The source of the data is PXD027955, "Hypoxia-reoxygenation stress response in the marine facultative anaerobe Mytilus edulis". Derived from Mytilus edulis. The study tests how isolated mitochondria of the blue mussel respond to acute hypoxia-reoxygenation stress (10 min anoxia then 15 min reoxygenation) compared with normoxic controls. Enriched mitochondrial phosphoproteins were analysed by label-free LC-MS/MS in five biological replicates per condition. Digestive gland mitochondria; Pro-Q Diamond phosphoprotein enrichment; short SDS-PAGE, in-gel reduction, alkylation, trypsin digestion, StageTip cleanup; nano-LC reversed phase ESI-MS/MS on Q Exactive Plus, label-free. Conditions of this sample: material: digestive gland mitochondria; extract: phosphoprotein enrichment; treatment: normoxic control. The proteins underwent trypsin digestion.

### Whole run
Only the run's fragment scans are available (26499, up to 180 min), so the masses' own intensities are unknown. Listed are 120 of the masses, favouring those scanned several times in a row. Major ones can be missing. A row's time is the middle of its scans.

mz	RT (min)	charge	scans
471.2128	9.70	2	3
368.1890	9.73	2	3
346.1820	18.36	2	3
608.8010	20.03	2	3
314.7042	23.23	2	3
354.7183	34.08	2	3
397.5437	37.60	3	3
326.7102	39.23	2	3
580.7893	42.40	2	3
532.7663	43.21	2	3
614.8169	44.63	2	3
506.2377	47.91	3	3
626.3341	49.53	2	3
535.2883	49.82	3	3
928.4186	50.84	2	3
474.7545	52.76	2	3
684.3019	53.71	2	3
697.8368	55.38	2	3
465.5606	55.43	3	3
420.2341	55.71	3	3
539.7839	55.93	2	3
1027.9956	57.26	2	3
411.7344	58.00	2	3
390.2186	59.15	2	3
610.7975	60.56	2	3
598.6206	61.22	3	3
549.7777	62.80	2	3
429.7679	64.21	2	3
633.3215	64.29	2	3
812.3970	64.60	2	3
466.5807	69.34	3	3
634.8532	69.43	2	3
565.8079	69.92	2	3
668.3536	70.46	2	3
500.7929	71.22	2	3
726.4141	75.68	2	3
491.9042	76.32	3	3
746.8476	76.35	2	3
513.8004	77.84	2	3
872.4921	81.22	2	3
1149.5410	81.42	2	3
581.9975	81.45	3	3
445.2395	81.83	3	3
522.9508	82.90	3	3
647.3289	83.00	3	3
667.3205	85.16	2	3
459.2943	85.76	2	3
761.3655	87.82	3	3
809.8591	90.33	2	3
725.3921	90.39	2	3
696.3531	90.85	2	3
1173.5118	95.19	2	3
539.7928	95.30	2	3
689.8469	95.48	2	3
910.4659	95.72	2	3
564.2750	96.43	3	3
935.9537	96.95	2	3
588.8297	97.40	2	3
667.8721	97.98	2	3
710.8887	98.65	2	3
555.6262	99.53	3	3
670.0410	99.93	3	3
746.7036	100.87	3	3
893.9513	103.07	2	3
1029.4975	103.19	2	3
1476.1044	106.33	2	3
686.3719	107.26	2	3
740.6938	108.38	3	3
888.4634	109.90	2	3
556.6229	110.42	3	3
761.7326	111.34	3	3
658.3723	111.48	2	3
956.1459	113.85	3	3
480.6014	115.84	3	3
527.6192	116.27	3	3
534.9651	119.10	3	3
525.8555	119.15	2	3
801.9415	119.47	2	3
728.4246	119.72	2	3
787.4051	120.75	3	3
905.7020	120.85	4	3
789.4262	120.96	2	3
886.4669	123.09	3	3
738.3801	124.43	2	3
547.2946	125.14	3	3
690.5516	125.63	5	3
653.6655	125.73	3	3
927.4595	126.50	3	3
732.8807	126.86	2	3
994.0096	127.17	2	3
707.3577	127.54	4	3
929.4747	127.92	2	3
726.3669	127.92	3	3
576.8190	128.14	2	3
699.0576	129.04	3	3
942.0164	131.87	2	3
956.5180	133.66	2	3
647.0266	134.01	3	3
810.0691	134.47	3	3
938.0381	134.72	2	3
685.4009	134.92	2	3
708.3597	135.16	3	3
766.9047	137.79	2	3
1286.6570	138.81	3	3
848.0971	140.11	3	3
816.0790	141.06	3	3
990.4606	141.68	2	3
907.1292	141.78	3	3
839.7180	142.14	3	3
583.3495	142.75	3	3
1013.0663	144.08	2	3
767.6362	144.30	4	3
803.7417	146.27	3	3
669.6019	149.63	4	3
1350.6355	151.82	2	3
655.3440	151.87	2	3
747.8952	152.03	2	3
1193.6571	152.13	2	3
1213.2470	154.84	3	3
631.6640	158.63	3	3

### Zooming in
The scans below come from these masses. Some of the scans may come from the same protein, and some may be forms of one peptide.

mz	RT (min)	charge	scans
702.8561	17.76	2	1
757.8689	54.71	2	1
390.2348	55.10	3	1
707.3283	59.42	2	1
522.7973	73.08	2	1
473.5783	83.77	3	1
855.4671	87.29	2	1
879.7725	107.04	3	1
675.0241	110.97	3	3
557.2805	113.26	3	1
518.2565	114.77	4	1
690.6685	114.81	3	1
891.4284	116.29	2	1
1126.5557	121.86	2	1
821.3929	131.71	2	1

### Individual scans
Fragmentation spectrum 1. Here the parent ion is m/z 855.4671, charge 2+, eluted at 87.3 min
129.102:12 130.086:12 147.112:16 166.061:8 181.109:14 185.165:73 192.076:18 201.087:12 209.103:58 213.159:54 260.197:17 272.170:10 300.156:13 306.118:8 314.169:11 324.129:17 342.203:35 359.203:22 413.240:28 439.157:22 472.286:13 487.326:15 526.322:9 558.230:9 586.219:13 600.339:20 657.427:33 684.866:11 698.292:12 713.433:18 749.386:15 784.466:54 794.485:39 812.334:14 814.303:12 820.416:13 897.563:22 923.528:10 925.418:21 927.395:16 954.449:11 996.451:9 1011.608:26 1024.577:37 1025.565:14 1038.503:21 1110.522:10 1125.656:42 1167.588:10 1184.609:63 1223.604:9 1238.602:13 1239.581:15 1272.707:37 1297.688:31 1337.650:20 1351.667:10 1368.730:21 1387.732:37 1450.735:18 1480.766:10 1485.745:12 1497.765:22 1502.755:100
Top candidate: LVEALC(+57.02)TEHGINLLK [confident, 99%]
Protein: 40S ribosomal protein S12 (MEDL_8657, A0A8S3QDN3)
Matched peaks: y1 (147.112); y2 (260.197); y4 (487.326); y6 (657.427); y7 (794.485); y8 (923.528); y9 (1024.577); y10 (1184.609); y11 (1297.688); y12 (1368.730); y12++ (684.866); y13 (1497.765); y13++ (749.386); b2 (213.159); b3 (342.203); b4 (413.240); b5 (526.322); b10 (1110.522); b11 (1223.604); b12 (1337.650); b13 (1450.735); y1-H2O (129.102); y1-NH3 (130.086); y10-NH3 (1167.588); a2 (185.165); int. EA (201.087); int. VEA (300.156); int. EHG-H2O (306.118); int. EAL (314.169); int. EHG (324.129)

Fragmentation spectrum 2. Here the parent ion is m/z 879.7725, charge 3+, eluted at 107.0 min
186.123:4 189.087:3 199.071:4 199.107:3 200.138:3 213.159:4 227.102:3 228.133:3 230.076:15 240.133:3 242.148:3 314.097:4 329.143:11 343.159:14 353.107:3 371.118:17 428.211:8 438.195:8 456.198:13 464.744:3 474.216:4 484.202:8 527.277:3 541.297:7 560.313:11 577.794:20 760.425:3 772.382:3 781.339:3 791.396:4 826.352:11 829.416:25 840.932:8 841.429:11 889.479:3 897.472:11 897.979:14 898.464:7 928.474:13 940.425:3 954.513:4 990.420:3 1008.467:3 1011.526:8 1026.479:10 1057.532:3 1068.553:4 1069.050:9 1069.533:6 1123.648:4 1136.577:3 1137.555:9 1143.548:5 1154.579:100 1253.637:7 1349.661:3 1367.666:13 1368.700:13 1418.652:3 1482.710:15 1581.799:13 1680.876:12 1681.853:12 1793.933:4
Top candidate: ESDGIDNIIVVDNVPEVGPDRQEK [confident, 99%]
Protein: Eukaryotic translation initiation factor 3 subunit B (MEDL_25390, A0A8S3RQG0)
Matched peaks: y4 (560.313); y6 (772.382); y7 (829.416); y8 (928.474); y8++ (464.744); y9 (1057.532); y10 (1154.579); y10++ (577.794); y11 (1253.637); y12 (1367.666); y13 (1482.710); y14 (1581.799); y14++ (791.396); y15 (1680.876); y15++ (840.932); y16 (1793.933); y16++ (897.472); y19++ (1068.553); y10-H2O (1136.577); y10-NH3 (1137.555); y12-H2O (1349.661); b2-H2O (199.071); b3-H2O (314.097); b4-H2O (371.118); b5-H2O (484.202); b8-H2O (826.352); b9-NH3 (940.425); a2 (189.087); int. PE-CO (199.107); int. NI-CO (200.138); int. IV (213.159); int. PE (227.102); int. NI (228.133); int. DN (230.076); int. VDN (329.143); int. IDN (343.159); int. VVDN (428.211); y15++ M+1 (841.429); y16++ M+1 (897.979); y19++ M+1 (1069.050)

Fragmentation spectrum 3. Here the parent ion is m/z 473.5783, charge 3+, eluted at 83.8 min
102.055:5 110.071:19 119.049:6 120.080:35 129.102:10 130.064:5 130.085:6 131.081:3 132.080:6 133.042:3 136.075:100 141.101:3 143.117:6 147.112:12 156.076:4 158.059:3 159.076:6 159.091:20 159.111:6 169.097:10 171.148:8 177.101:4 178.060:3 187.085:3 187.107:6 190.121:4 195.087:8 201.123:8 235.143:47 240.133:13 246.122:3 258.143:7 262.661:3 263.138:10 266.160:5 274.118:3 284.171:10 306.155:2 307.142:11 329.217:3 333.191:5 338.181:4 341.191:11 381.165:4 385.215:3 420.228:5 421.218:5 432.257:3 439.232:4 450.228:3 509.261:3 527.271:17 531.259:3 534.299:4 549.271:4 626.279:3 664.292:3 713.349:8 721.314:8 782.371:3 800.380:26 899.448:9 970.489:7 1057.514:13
Top candidate: YVVSAVSWWGHK [confident, 99%]
Protein: Eukaryotic translation initiation factor 3 subunit B (MEDL_25390, A0A8S3RQG0)
Matched peaks: y1 (147.112); y2 (284.171); y3 (341.191); y4 (527.271); y5 (713.349); y6 (800.380); y7 (899.448); y7++ (450.228); y8 (970.489); y9 (1057.514); b2 (263.138); y1-H2O (129.102); y1-NH3 (130.085); y2-H2O (266.160); y4-H2O (509.261); y6-H2O (782.371); a2 (235.143); int. SA-CO (131.081); int. SA (159.076); int. VS-CO (159.111); int. VS-H2O (169.097); int. VS (187.107); int. GH (195.087); int. VSA-H2O (240.133); int. SW-CO (246.122); int. VSA (258.143); int. SW (274.118); int. WGH (381.165); Imm-H (110.071); Imm-Y (136.075); Imm-W (159.091)
Apparently also in the isolation window: SLHTLFGDELC(+57.02)K, 3+, precursor 473.90. Ions: b2 (201.123); y2 (307.142); b3 (338.181); y3 (420.228); y4 (549.271); y5 (664.292); y6 (721.314)

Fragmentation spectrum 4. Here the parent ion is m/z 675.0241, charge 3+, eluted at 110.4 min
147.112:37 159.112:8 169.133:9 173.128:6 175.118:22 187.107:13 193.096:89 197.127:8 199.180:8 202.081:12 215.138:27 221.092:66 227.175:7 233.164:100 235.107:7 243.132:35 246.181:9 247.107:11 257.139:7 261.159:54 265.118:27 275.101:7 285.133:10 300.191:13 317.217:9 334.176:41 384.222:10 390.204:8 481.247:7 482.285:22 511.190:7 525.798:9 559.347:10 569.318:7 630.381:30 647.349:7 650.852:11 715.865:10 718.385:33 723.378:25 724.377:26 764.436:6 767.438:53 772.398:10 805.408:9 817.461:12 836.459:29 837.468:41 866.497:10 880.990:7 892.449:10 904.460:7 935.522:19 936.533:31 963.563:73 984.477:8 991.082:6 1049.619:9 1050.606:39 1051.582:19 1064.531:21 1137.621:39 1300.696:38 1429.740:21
Top candidate: GYIFIEYSSPVHALEAVK [confident, 99%]
Protein: Eukaryotic translation initiation factor 3 subunit B (MEDL_25390, A0A8S3RQG0)
Matched peaks: y1 (147.112); y2 (246.181); y3 (317.217); y3++ (159.112); y5 (559.347); y6 (630.381); y7 (767.438); y7++ (384.222); y8 (866.497); y9 (963.563); y9++ (482.285); y10 (1050.606); y10++ (525.798); y11 (1137.621); y11++ (569.318); y12 (1300.696); y12++ (650.852); y13 (1429.740); b2 (221.092); b3 (334.176); b4 (481.247); b6 (723.378); y3-NH3 (300.191); a2 (193.096); int. PV-CO (169.133); int. PV (197.127); int. IE-CO (215.138); int. IF-CO (233.164); int. IE (243.132); int. IF (261.159); int. FIE (390.204); int. PVHALE (647.349)

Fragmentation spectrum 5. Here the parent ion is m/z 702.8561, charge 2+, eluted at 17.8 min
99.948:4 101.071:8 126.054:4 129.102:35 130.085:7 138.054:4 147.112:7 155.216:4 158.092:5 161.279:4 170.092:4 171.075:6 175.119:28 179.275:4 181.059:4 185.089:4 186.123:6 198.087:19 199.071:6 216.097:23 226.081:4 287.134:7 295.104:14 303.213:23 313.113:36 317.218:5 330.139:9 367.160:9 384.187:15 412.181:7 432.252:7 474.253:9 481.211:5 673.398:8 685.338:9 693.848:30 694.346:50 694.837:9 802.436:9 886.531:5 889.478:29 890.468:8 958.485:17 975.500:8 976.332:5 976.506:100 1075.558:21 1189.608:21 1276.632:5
Top candidate: QSNVSSEQIEKR [confident, 99%]
Protein: Eukaryotic translation initiation factor 3 subunit B (MEDL_25390, A0A8S3RQG0)
Matched peaks: y1 (175.119); y2 (303.213); y3 (432.252); y5 (673.398); y6 (802.436); y7 (889.478); y8 (976.506); y9 (1075.558); y10 (1189.608); y11 (1276.632); b2 (216.097); b3 (330.139); y1-NH3 (158.092); y8-H2O (958.485); b2-H2O (198.087); b2-NH3 (199.071); b3-NH3 (313.113); b4-NH3 (412.181); a1 (101.071); precursor-H2O++ (693.848); precursor-NH3++ (694.346)

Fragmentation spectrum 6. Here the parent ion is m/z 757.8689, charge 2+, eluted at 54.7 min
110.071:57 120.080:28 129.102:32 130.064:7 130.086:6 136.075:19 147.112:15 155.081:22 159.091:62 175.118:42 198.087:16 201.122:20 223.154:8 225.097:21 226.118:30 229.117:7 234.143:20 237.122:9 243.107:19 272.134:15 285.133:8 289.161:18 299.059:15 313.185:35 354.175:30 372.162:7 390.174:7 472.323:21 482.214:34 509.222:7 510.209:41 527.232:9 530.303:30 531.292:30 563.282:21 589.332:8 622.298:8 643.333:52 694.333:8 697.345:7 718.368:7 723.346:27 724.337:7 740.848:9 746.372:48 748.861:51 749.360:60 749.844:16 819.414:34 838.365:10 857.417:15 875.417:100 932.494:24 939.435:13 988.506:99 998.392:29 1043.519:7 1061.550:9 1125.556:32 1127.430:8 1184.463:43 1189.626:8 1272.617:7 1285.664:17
Top candidate: QNFHIESEAGINR [confident, 99%]
Protein: Ferritin (G0YGJ9)
Matched peaks: y1 (175.118); y2 (289.161); y5 (530.303); y7 (746.372); y8 (875.417); y9 (988.506); y10 (1125.556); y10++ (563.282); y11 (1272.617); b2 (243.107); b3 (390.174); b4 (527.232); y2-NH3 (272.134); b2-H2O (225.097); b3-H2O (372.162); b4-H2O (509.222); b4-NH3 (510.209); precursor-H2O++ (748.861); precursor-NH3++ (749.360); int. FH (285.133); Imm-H (110.071); Imm-F (120.080)

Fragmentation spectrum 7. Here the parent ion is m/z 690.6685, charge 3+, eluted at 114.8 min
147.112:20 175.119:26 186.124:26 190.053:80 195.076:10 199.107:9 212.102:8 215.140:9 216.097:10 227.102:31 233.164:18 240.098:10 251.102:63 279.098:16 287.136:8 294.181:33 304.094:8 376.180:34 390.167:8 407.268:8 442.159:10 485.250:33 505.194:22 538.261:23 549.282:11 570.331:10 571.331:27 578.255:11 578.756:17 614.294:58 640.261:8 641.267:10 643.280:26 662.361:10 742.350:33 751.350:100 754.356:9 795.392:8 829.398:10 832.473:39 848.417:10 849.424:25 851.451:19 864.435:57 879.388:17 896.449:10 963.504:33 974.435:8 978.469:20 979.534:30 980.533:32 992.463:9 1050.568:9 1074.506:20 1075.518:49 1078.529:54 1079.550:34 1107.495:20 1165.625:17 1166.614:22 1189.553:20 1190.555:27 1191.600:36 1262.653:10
Top candidate: DYGKESQALDVLHEYFR [confident, 99%]
Protein: 40S ribosomal protein S12 (MEDL_8657, A0A8S3QDN3)
Matched peaks: y1 (175.119); y3 (485.250); y4 (614.294); y5 (751.350); y5++ (376.180); y6 (864.435); y7 (963.504); y8 (1078.529); y9 (1191.600); y10 (1262.653); y15++ (896.449); b2 (279.098); b8 (879.388); b9 (992.463); b10 (1107.495); a2 (251.102); int. GK (186.124); int. SQ (216.097); int. SQA (287.136)

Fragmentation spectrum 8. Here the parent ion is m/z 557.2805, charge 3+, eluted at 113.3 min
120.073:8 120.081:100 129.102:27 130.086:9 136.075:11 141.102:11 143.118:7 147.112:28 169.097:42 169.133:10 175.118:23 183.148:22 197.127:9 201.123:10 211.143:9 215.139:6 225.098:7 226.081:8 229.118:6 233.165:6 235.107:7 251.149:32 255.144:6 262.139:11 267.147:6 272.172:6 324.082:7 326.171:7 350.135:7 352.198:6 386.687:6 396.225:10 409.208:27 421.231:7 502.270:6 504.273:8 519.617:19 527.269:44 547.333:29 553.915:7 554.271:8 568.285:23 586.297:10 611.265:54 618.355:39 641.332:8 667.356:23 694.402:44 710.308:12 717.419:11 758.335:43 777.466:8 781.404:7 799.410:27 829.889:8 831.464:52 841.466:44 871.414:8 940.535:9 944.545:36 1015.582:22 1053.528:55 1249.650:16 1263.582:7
Top candidate: LHTFSVNLFSDFDK [confident, 99%]
Protein: Eukaryotic translation initiation factor 3 subunit B (MEDL_25390, A0A8S3RQG0)
Matched peaks: y1 (147.112); y2 (262.139); y3 (409.208); y5 (611.265); y6 (758.335); y7 (871.414); b2 (251.149); b3 (352.198); b5 (586.297); b7 (799.410); y1-H2O (129.102); y1-NH3 (130.086); b5-H2O (568.285); b6-H2O (667.356); b7-H2O (781.404); int. FSD (350.135); Imm-F (120.081)

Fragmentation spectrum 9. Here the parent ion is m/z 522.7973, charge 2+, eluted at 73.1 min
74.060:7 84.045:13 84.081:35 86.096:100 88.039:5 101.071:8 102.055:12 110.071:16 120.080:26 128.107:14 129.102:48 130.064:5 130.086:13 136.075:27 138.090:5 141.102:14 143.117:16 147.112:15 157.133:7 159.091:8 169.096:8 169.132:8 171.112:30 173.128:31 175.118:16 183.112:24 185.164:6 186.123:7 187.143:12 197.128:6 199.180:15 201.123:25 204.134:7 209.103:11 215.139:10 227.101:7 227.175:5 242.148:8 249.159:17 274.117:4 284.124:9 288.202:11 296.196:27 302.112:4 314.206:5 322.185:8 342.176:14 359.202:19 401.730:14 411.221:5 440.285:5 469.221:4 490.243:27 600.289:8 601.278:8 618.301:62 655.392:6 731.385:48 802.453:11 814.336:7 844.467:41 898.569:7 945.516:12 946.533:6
Top candidate: VTLIQMPSR [confident, 99%]
Protein: Eukaryotic translation initiation factor 3 subunit B (MEDL_25390, A0A8S3RQG0)
Matched peaks: y1 (175.118); y3 (359.202); y4 (490.243); y5 (618.301); y6 (731.385); y7 (844.467); y8 (945.516); b2 (201.123); b3 (314.206); y3-NH3 (342.176); y5-H2O (600.289); y5-NH3 (601.278); b2-H2O (183.112); b3-H2O (296.196); a2 (173.128); int. TL-CO (187.143); int. TL-H2O (197.128); int. LI-CO (199.180); int. TL (215.139); int. LI (227.175); int. IQ (242.148); Imm-T (74.060); Imm-Q-NH3 (84.045); Imm-L/I (86.096); Imm-Q (101.071)

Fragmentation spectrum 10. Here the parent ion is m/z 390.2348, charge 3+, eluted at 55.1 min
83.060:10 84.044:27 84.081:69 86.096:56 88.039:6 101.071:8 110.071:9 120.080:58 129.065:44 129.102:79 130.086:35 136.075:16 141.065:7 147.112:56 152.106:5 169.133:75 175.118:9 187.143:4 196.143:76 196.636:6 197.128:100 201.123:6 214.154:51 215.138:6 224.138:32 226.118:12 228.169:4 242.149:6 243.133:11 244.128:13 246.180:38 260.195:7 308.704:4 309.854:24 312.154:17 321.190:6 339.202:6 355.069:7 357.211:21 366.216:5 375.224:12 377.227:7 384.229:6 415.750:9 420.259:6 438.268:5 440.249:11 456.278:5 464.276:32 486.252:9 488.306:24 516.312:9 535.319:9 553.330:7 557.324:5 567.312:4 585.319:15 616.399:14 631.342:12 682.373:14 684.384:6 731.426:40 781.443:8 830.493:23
Top candidate: QIPVDKLEVK [confident, 99%]
Protein: Eukaryotic translation initiation factor 3 subunit B (MEDL_25390, A0A8S3RQG0)
Matched peaks: y1 (147.112); y2 (246.180); y3 (375.224); y4 (488.306); y5 (616.399); y5++ (308.704); y6 (731.426); y6++ (366.216); y7 (830.493); y7++ (415.750); y8++ (464.276); y8+++ (309.854); b2 (242.149); b3 (339.202); b4 (438.268); y1-H2O (129.102); y1-NH3 (130.086); y2-H2O (228.169); y3-H2O (357.211); b2-H2O (224.138); b3-H2O (321.190); b4-H2O (420.259); a1 (101.071); a2 (214.154); precursor-H2O+++ (384.229); int. PVD (312.154); int. PVDK (440.249); int. VDKL (456.278); int. DKLE (486.252); int. PVDKL (553.330); int. PVDKLE (682.373); Imm-E-H2O (84.044); Imm-K-NH3 (84.081); Imm-L/I (86.096); Imm-D (88.039)

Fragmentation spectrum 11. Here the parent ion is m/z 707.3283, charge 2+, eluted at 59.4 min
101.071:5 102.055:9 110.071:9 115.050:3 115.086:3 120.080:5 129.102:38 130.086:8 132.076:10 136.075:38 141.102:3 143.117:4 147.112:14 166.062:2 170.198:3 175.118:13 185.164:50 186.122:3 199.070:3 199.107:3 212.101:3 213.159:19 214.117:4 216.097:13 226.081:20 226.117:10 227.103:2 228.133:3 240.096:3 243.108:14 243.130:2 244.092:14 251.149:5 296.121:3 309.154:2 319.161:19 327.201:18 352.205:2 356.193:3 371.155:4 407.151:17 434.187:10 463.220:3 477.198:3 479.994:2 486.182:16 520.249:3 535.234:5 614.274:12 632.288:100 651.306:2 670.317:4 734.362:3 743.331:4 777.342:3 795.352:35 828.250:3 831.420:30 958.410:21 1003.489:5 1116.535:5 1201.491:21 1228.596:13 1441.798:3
Top candidate: IVNEYYPTDGDK [confident, 99%]
Protein: Eukaryotic translation initiation factor 3 subunit B (MEDL_25390, A0A8S3RQG0)
Matched peaks: y1 (147.112); y3 (319.161); y4 (434.187); y5 (535.234); y6 (632.288); y7 (795.352); y8 (958.410); y10 (1201.491); b2 (213.159); b3 (327.201); y1-H2O (129.102); y1-NH3 (130.086); y6-H2O (614.274); y7-H2O (777.342); a2 (185.164); int. VN-CO (186.122); int. PT (199.107); int. VN (214.117); int. NE-CO (216.097); int. NE-H2O (226.081); int. NE (244.092); int. PTDG (371.155); int. YPTD (477.198); int. PTDGD (486.182); Imm-E (102.055); Imm-Y (136.075)

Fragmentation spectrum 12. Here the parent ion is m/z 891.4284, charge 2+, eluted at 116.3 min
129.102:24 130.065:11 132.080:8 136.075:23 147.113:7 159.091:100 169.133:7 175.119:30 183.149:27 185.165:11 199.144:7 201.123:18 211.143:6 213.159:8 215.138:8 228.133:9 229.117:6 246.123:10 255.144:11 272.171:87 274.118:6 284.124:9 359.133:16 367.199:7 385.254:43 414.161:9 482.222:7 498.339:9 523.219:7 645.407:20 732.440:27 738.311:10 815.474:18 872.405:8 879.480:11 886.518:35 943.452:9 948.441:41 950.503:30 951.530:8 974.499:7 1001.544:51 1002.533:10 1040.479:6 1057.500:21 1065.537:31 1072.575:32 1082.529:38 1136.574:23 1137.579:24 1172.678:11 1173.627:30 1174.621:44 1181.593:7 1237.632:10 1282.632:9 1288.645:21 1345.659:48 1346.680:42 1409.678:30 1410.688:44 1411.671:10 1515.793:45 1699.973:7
Top candidate: VSWGDTADAM(+15.99)SFIIPR [confident, 99%]
Protein: Gamma-secretase subunit PEN-2 (MEDL_50273, A0A8S3TW81)
Matched peaks: y1 (175.119); y2 (272.171); y3 (385.254); y4 (498.339); y5 (645.407); y6 (732.440); y7 (879.480); y8 (950.503); y9 (1065.537); y10 (1136.574); y11 (1237.632); y13 (1409.678); y2-NH3 (255.144); y7-CH4SO (815.474); y8-CH4SO (886.518); y9-CH4SO (1001.544); y10-CH4SO (1072.575); y11-CH4SO (1173.627); y12-CH4SO (1288.645); int. WGD (359.133); Imm-W (159.091); y10 M+1 (1137.579); y11-CH4SO M+1 (1174.621); y13 M+1 (1410.688)

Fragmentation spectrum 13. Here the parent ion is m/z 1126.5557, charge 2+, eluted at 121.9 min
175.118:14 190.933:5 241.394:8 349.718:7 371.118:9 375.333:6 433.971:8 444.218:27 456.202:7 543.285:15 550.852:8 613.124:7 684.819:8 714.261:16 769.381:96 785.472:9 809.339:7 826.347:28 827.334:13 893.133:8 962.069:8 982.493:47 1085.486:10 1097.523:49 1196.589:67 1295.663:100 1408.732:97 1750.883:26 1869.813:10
Relative to scan 2, this peptide measures about 385.20 Da lighter. Shifted by that mass: that scan's y4 to 175.118 (y1 here), y7 to 444.218 (y4 here), y8 to 543.285 (y5 here), y10 to 769.381 (y7 here), y13 to 1097.523 (y10 here).
Top candidate: ESDGIDNIIVVDNVPEVGPDR [confident, 99%]
Protein: Eukaryotic translation initiation factor 3 subunit B (MEDL_25390, A0A8S3RQG0)
Matched peaks: y1 (175.118); y4 (444.218); y5 (543.285); y7 (769.381); y9 (982.493); y10 (1097.523); y11 (1196.589); y12 (1295.663); y13 (1408.732); y16 (1750.883); b4-H2O (371.118); b7-NH3 (714.261); b8-H2O (826.347); b8-NH3 (827.334)

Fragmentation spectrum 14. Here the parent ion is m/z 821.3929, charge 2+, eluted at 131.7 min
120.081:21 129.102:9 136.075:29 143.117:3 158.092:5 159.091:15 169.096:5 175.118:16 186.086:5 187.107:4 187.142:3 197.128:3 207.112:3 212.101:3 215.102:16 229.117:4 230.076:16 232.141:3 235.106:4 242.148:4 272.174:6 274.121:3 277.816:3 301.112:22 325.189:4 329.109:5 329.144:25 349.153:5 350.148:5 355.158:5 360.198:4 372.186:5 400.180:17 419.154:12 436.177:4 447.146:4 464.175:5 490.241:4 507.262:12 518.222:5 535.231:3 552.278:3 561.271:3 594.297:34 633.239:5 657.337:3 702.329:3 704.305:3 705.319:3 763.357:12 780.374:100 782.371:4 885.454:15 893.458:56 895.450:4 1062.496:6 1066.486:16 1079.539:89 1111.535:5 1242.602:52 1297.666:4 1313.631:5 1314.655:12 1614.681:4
Top candidate: VDNAYWIWSFQGR [confident, 99%]
Protein: Eukaryotic translation initiation factor 3 subunit B (MEDL_25390, A0A8S3RQG0)
Matched peaks: y1 (175.118); y2 (232.141); y3 (360.198); y4 (507.262); y5 (594.297); y6 (780.374); y7 (893.458); y8 (1079.539); y9 (1242.602); y10 (1313.631); b2 (215.102); b3 (329.144); b4 (400.180); y1-NH3 (158.092); y4-NH3 (490.241); y6-NH3 (763.357); a2 (187.107); a4 (372.186); int. NA (186.086); int. AY-CO (207.112); int. DN (230.076); int. AY (235.106); int. DNA (301.112); int. YW (350.148); int. DNAY (464.175); int. NAYW (535.231); Imm-F (120.081); Imm-Y (136.075); Imm-W (159.091)

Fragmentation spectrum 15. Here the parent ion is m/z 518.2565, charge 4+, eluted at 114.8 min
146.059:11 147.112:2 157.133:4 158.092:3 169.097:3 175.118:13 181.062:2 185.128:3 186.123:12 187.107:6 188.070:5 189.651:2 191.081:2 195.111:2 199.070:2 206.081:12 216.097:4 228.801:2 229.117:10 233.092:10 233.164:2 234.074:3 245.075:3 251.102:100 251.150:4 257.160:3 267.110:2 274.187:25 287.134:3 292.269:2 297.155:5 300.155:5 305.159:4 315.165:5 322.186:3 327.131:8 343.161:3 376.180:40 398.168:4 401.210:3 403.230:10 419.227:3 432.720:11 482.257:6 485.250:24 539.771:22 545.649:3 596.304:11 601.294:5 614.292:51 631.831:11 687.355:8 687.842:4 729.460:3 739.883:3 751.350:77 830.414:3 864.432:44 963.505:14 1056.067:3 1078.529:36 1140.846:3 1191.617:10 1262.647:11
The same neutral mass as scan 7, at another charge and at about the same time. The peaks in common include that scan's y4, y5, y5++, y6, y7, y8, y9 and y10.
Top candidate: DYGKESQALDVLHEYFR [probable, 90%]
Protein: 40S ribosomal protein S12 (MEDL_8657, A0A8S3QDN3)
Matched peaks: y1 (175.118); y2 (322.186); y3 (485.250); y4 (614.292); y5 (751.350); y5++ (376.180); y6 (864.432); y6++ (432.720); y7 (963.505); y7++ (482.257); y8 (1078.529); y8++ (539.771); y9 (1191.617); y9++ (596.304); y10 (1262.647); y10++ (631.831); y1-NH3 (158.092); y2-NH3 (305.159); y11-NH3++ (687.355); a2 (251.102); int. AL-CO (157.133); int. AL (185.128); int. GK (186.123); int. SQ (216.097); int. LD (229.117); int. LH (251.150); int. HE (267.110); int. SQA (287.134); int. GKE-H2O (297.155); int. ALD (300.155); int. GKE (315.165)

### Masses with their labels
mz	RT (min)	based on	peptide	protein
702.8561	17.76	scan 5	QSNVSSEQIEKR	Eukaryotic translation initiation factor 3 subunit B (A0A8S3RQG0)
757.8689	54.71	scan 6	QNFHIESEAGINR	Ferritin (G0YGJ9)
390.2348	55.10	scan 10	QIPVDKLEVK	Eukaryotic translation initiation factor 3 subunit B (A0A8S3RQG0)
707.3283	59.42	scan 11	IVNEYYPTDGDK	Eukaryotic translation initiation factor 3 subunit B (A0A8S3RQG0)
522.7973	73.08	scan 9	VTLIQMPSR	Eukaryotic translation initiation factor 3 subunit B (A0A8S3RQG0)
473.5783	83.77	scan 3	YVVSAVSWWGHK	Eukaryotic translation initiation factor 3 subunit B (A0A8S3RQG0)
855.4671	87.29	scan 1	LVEALC(+57.02)TEHGINLLK	40S ribosomal protein S12 (A0A8S3QDN3)
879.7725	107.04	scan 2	ESDGIDNIIVVDNVPEVGPDRQEK	Eukaryotic translation initiation factor 3 subunit B (A0A8S3RQG0)
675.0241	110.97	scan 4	GYIFIEYSSPVHALEAVK	Eukaryotic translation initiation factor 3 subunit B (A0A8S3RQG0)
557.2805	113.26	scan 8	LHTFSVNLFSDFDK	Eukaryotic translation initiation factor 3 subunit B (A0A8S3RQG0)
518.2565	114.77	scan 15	DYGKESQALDVLHEYFR	40S ribosomal protein S12 (A0A8S3QDN3)
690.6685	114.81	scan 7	DYGKESQALDVLHEYFR	40S ribosomal protein S12 (A0A8S3QDN3)
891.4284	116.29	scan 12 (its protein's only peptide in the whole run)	VSWGDTADAM(+15.99)SFIIPR	Gamma-secretase subunit PEN-2 (A0A8S3TW81) (rests on one peptide)
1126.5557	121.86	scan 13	ESDGIDNIIVVDNVPEVGPDR	Eukaryotic translation initiation factor 3 subunit B (A0A8S3RQG0)
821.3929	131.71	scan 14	VDNAYWIWSFQGR	Eukaryotic translation initiation factor 3 subunit B (A0A8S3RQG0)

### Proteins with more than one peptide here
- Scans 1, 7 and 15: 2 peptides of 40S ribosomal protein S12 (MEDL_8657, A0A8S3QDN3). These scans cover residues 131-145 and 180-196 of its 199 residues.
- Scans 2, 3, 4, 5, 8, 9, 10, 11, 13 and 14: 10 peptides of Eukaryotic translation initiation factor 3 subunit B (MEDL_25390, A0A8S3RQG0). These scans cover residues 59-82, 97-108, 111-128, 138-151, 373-381, 443-452, 554-578 and 628-639 of its 699 residues.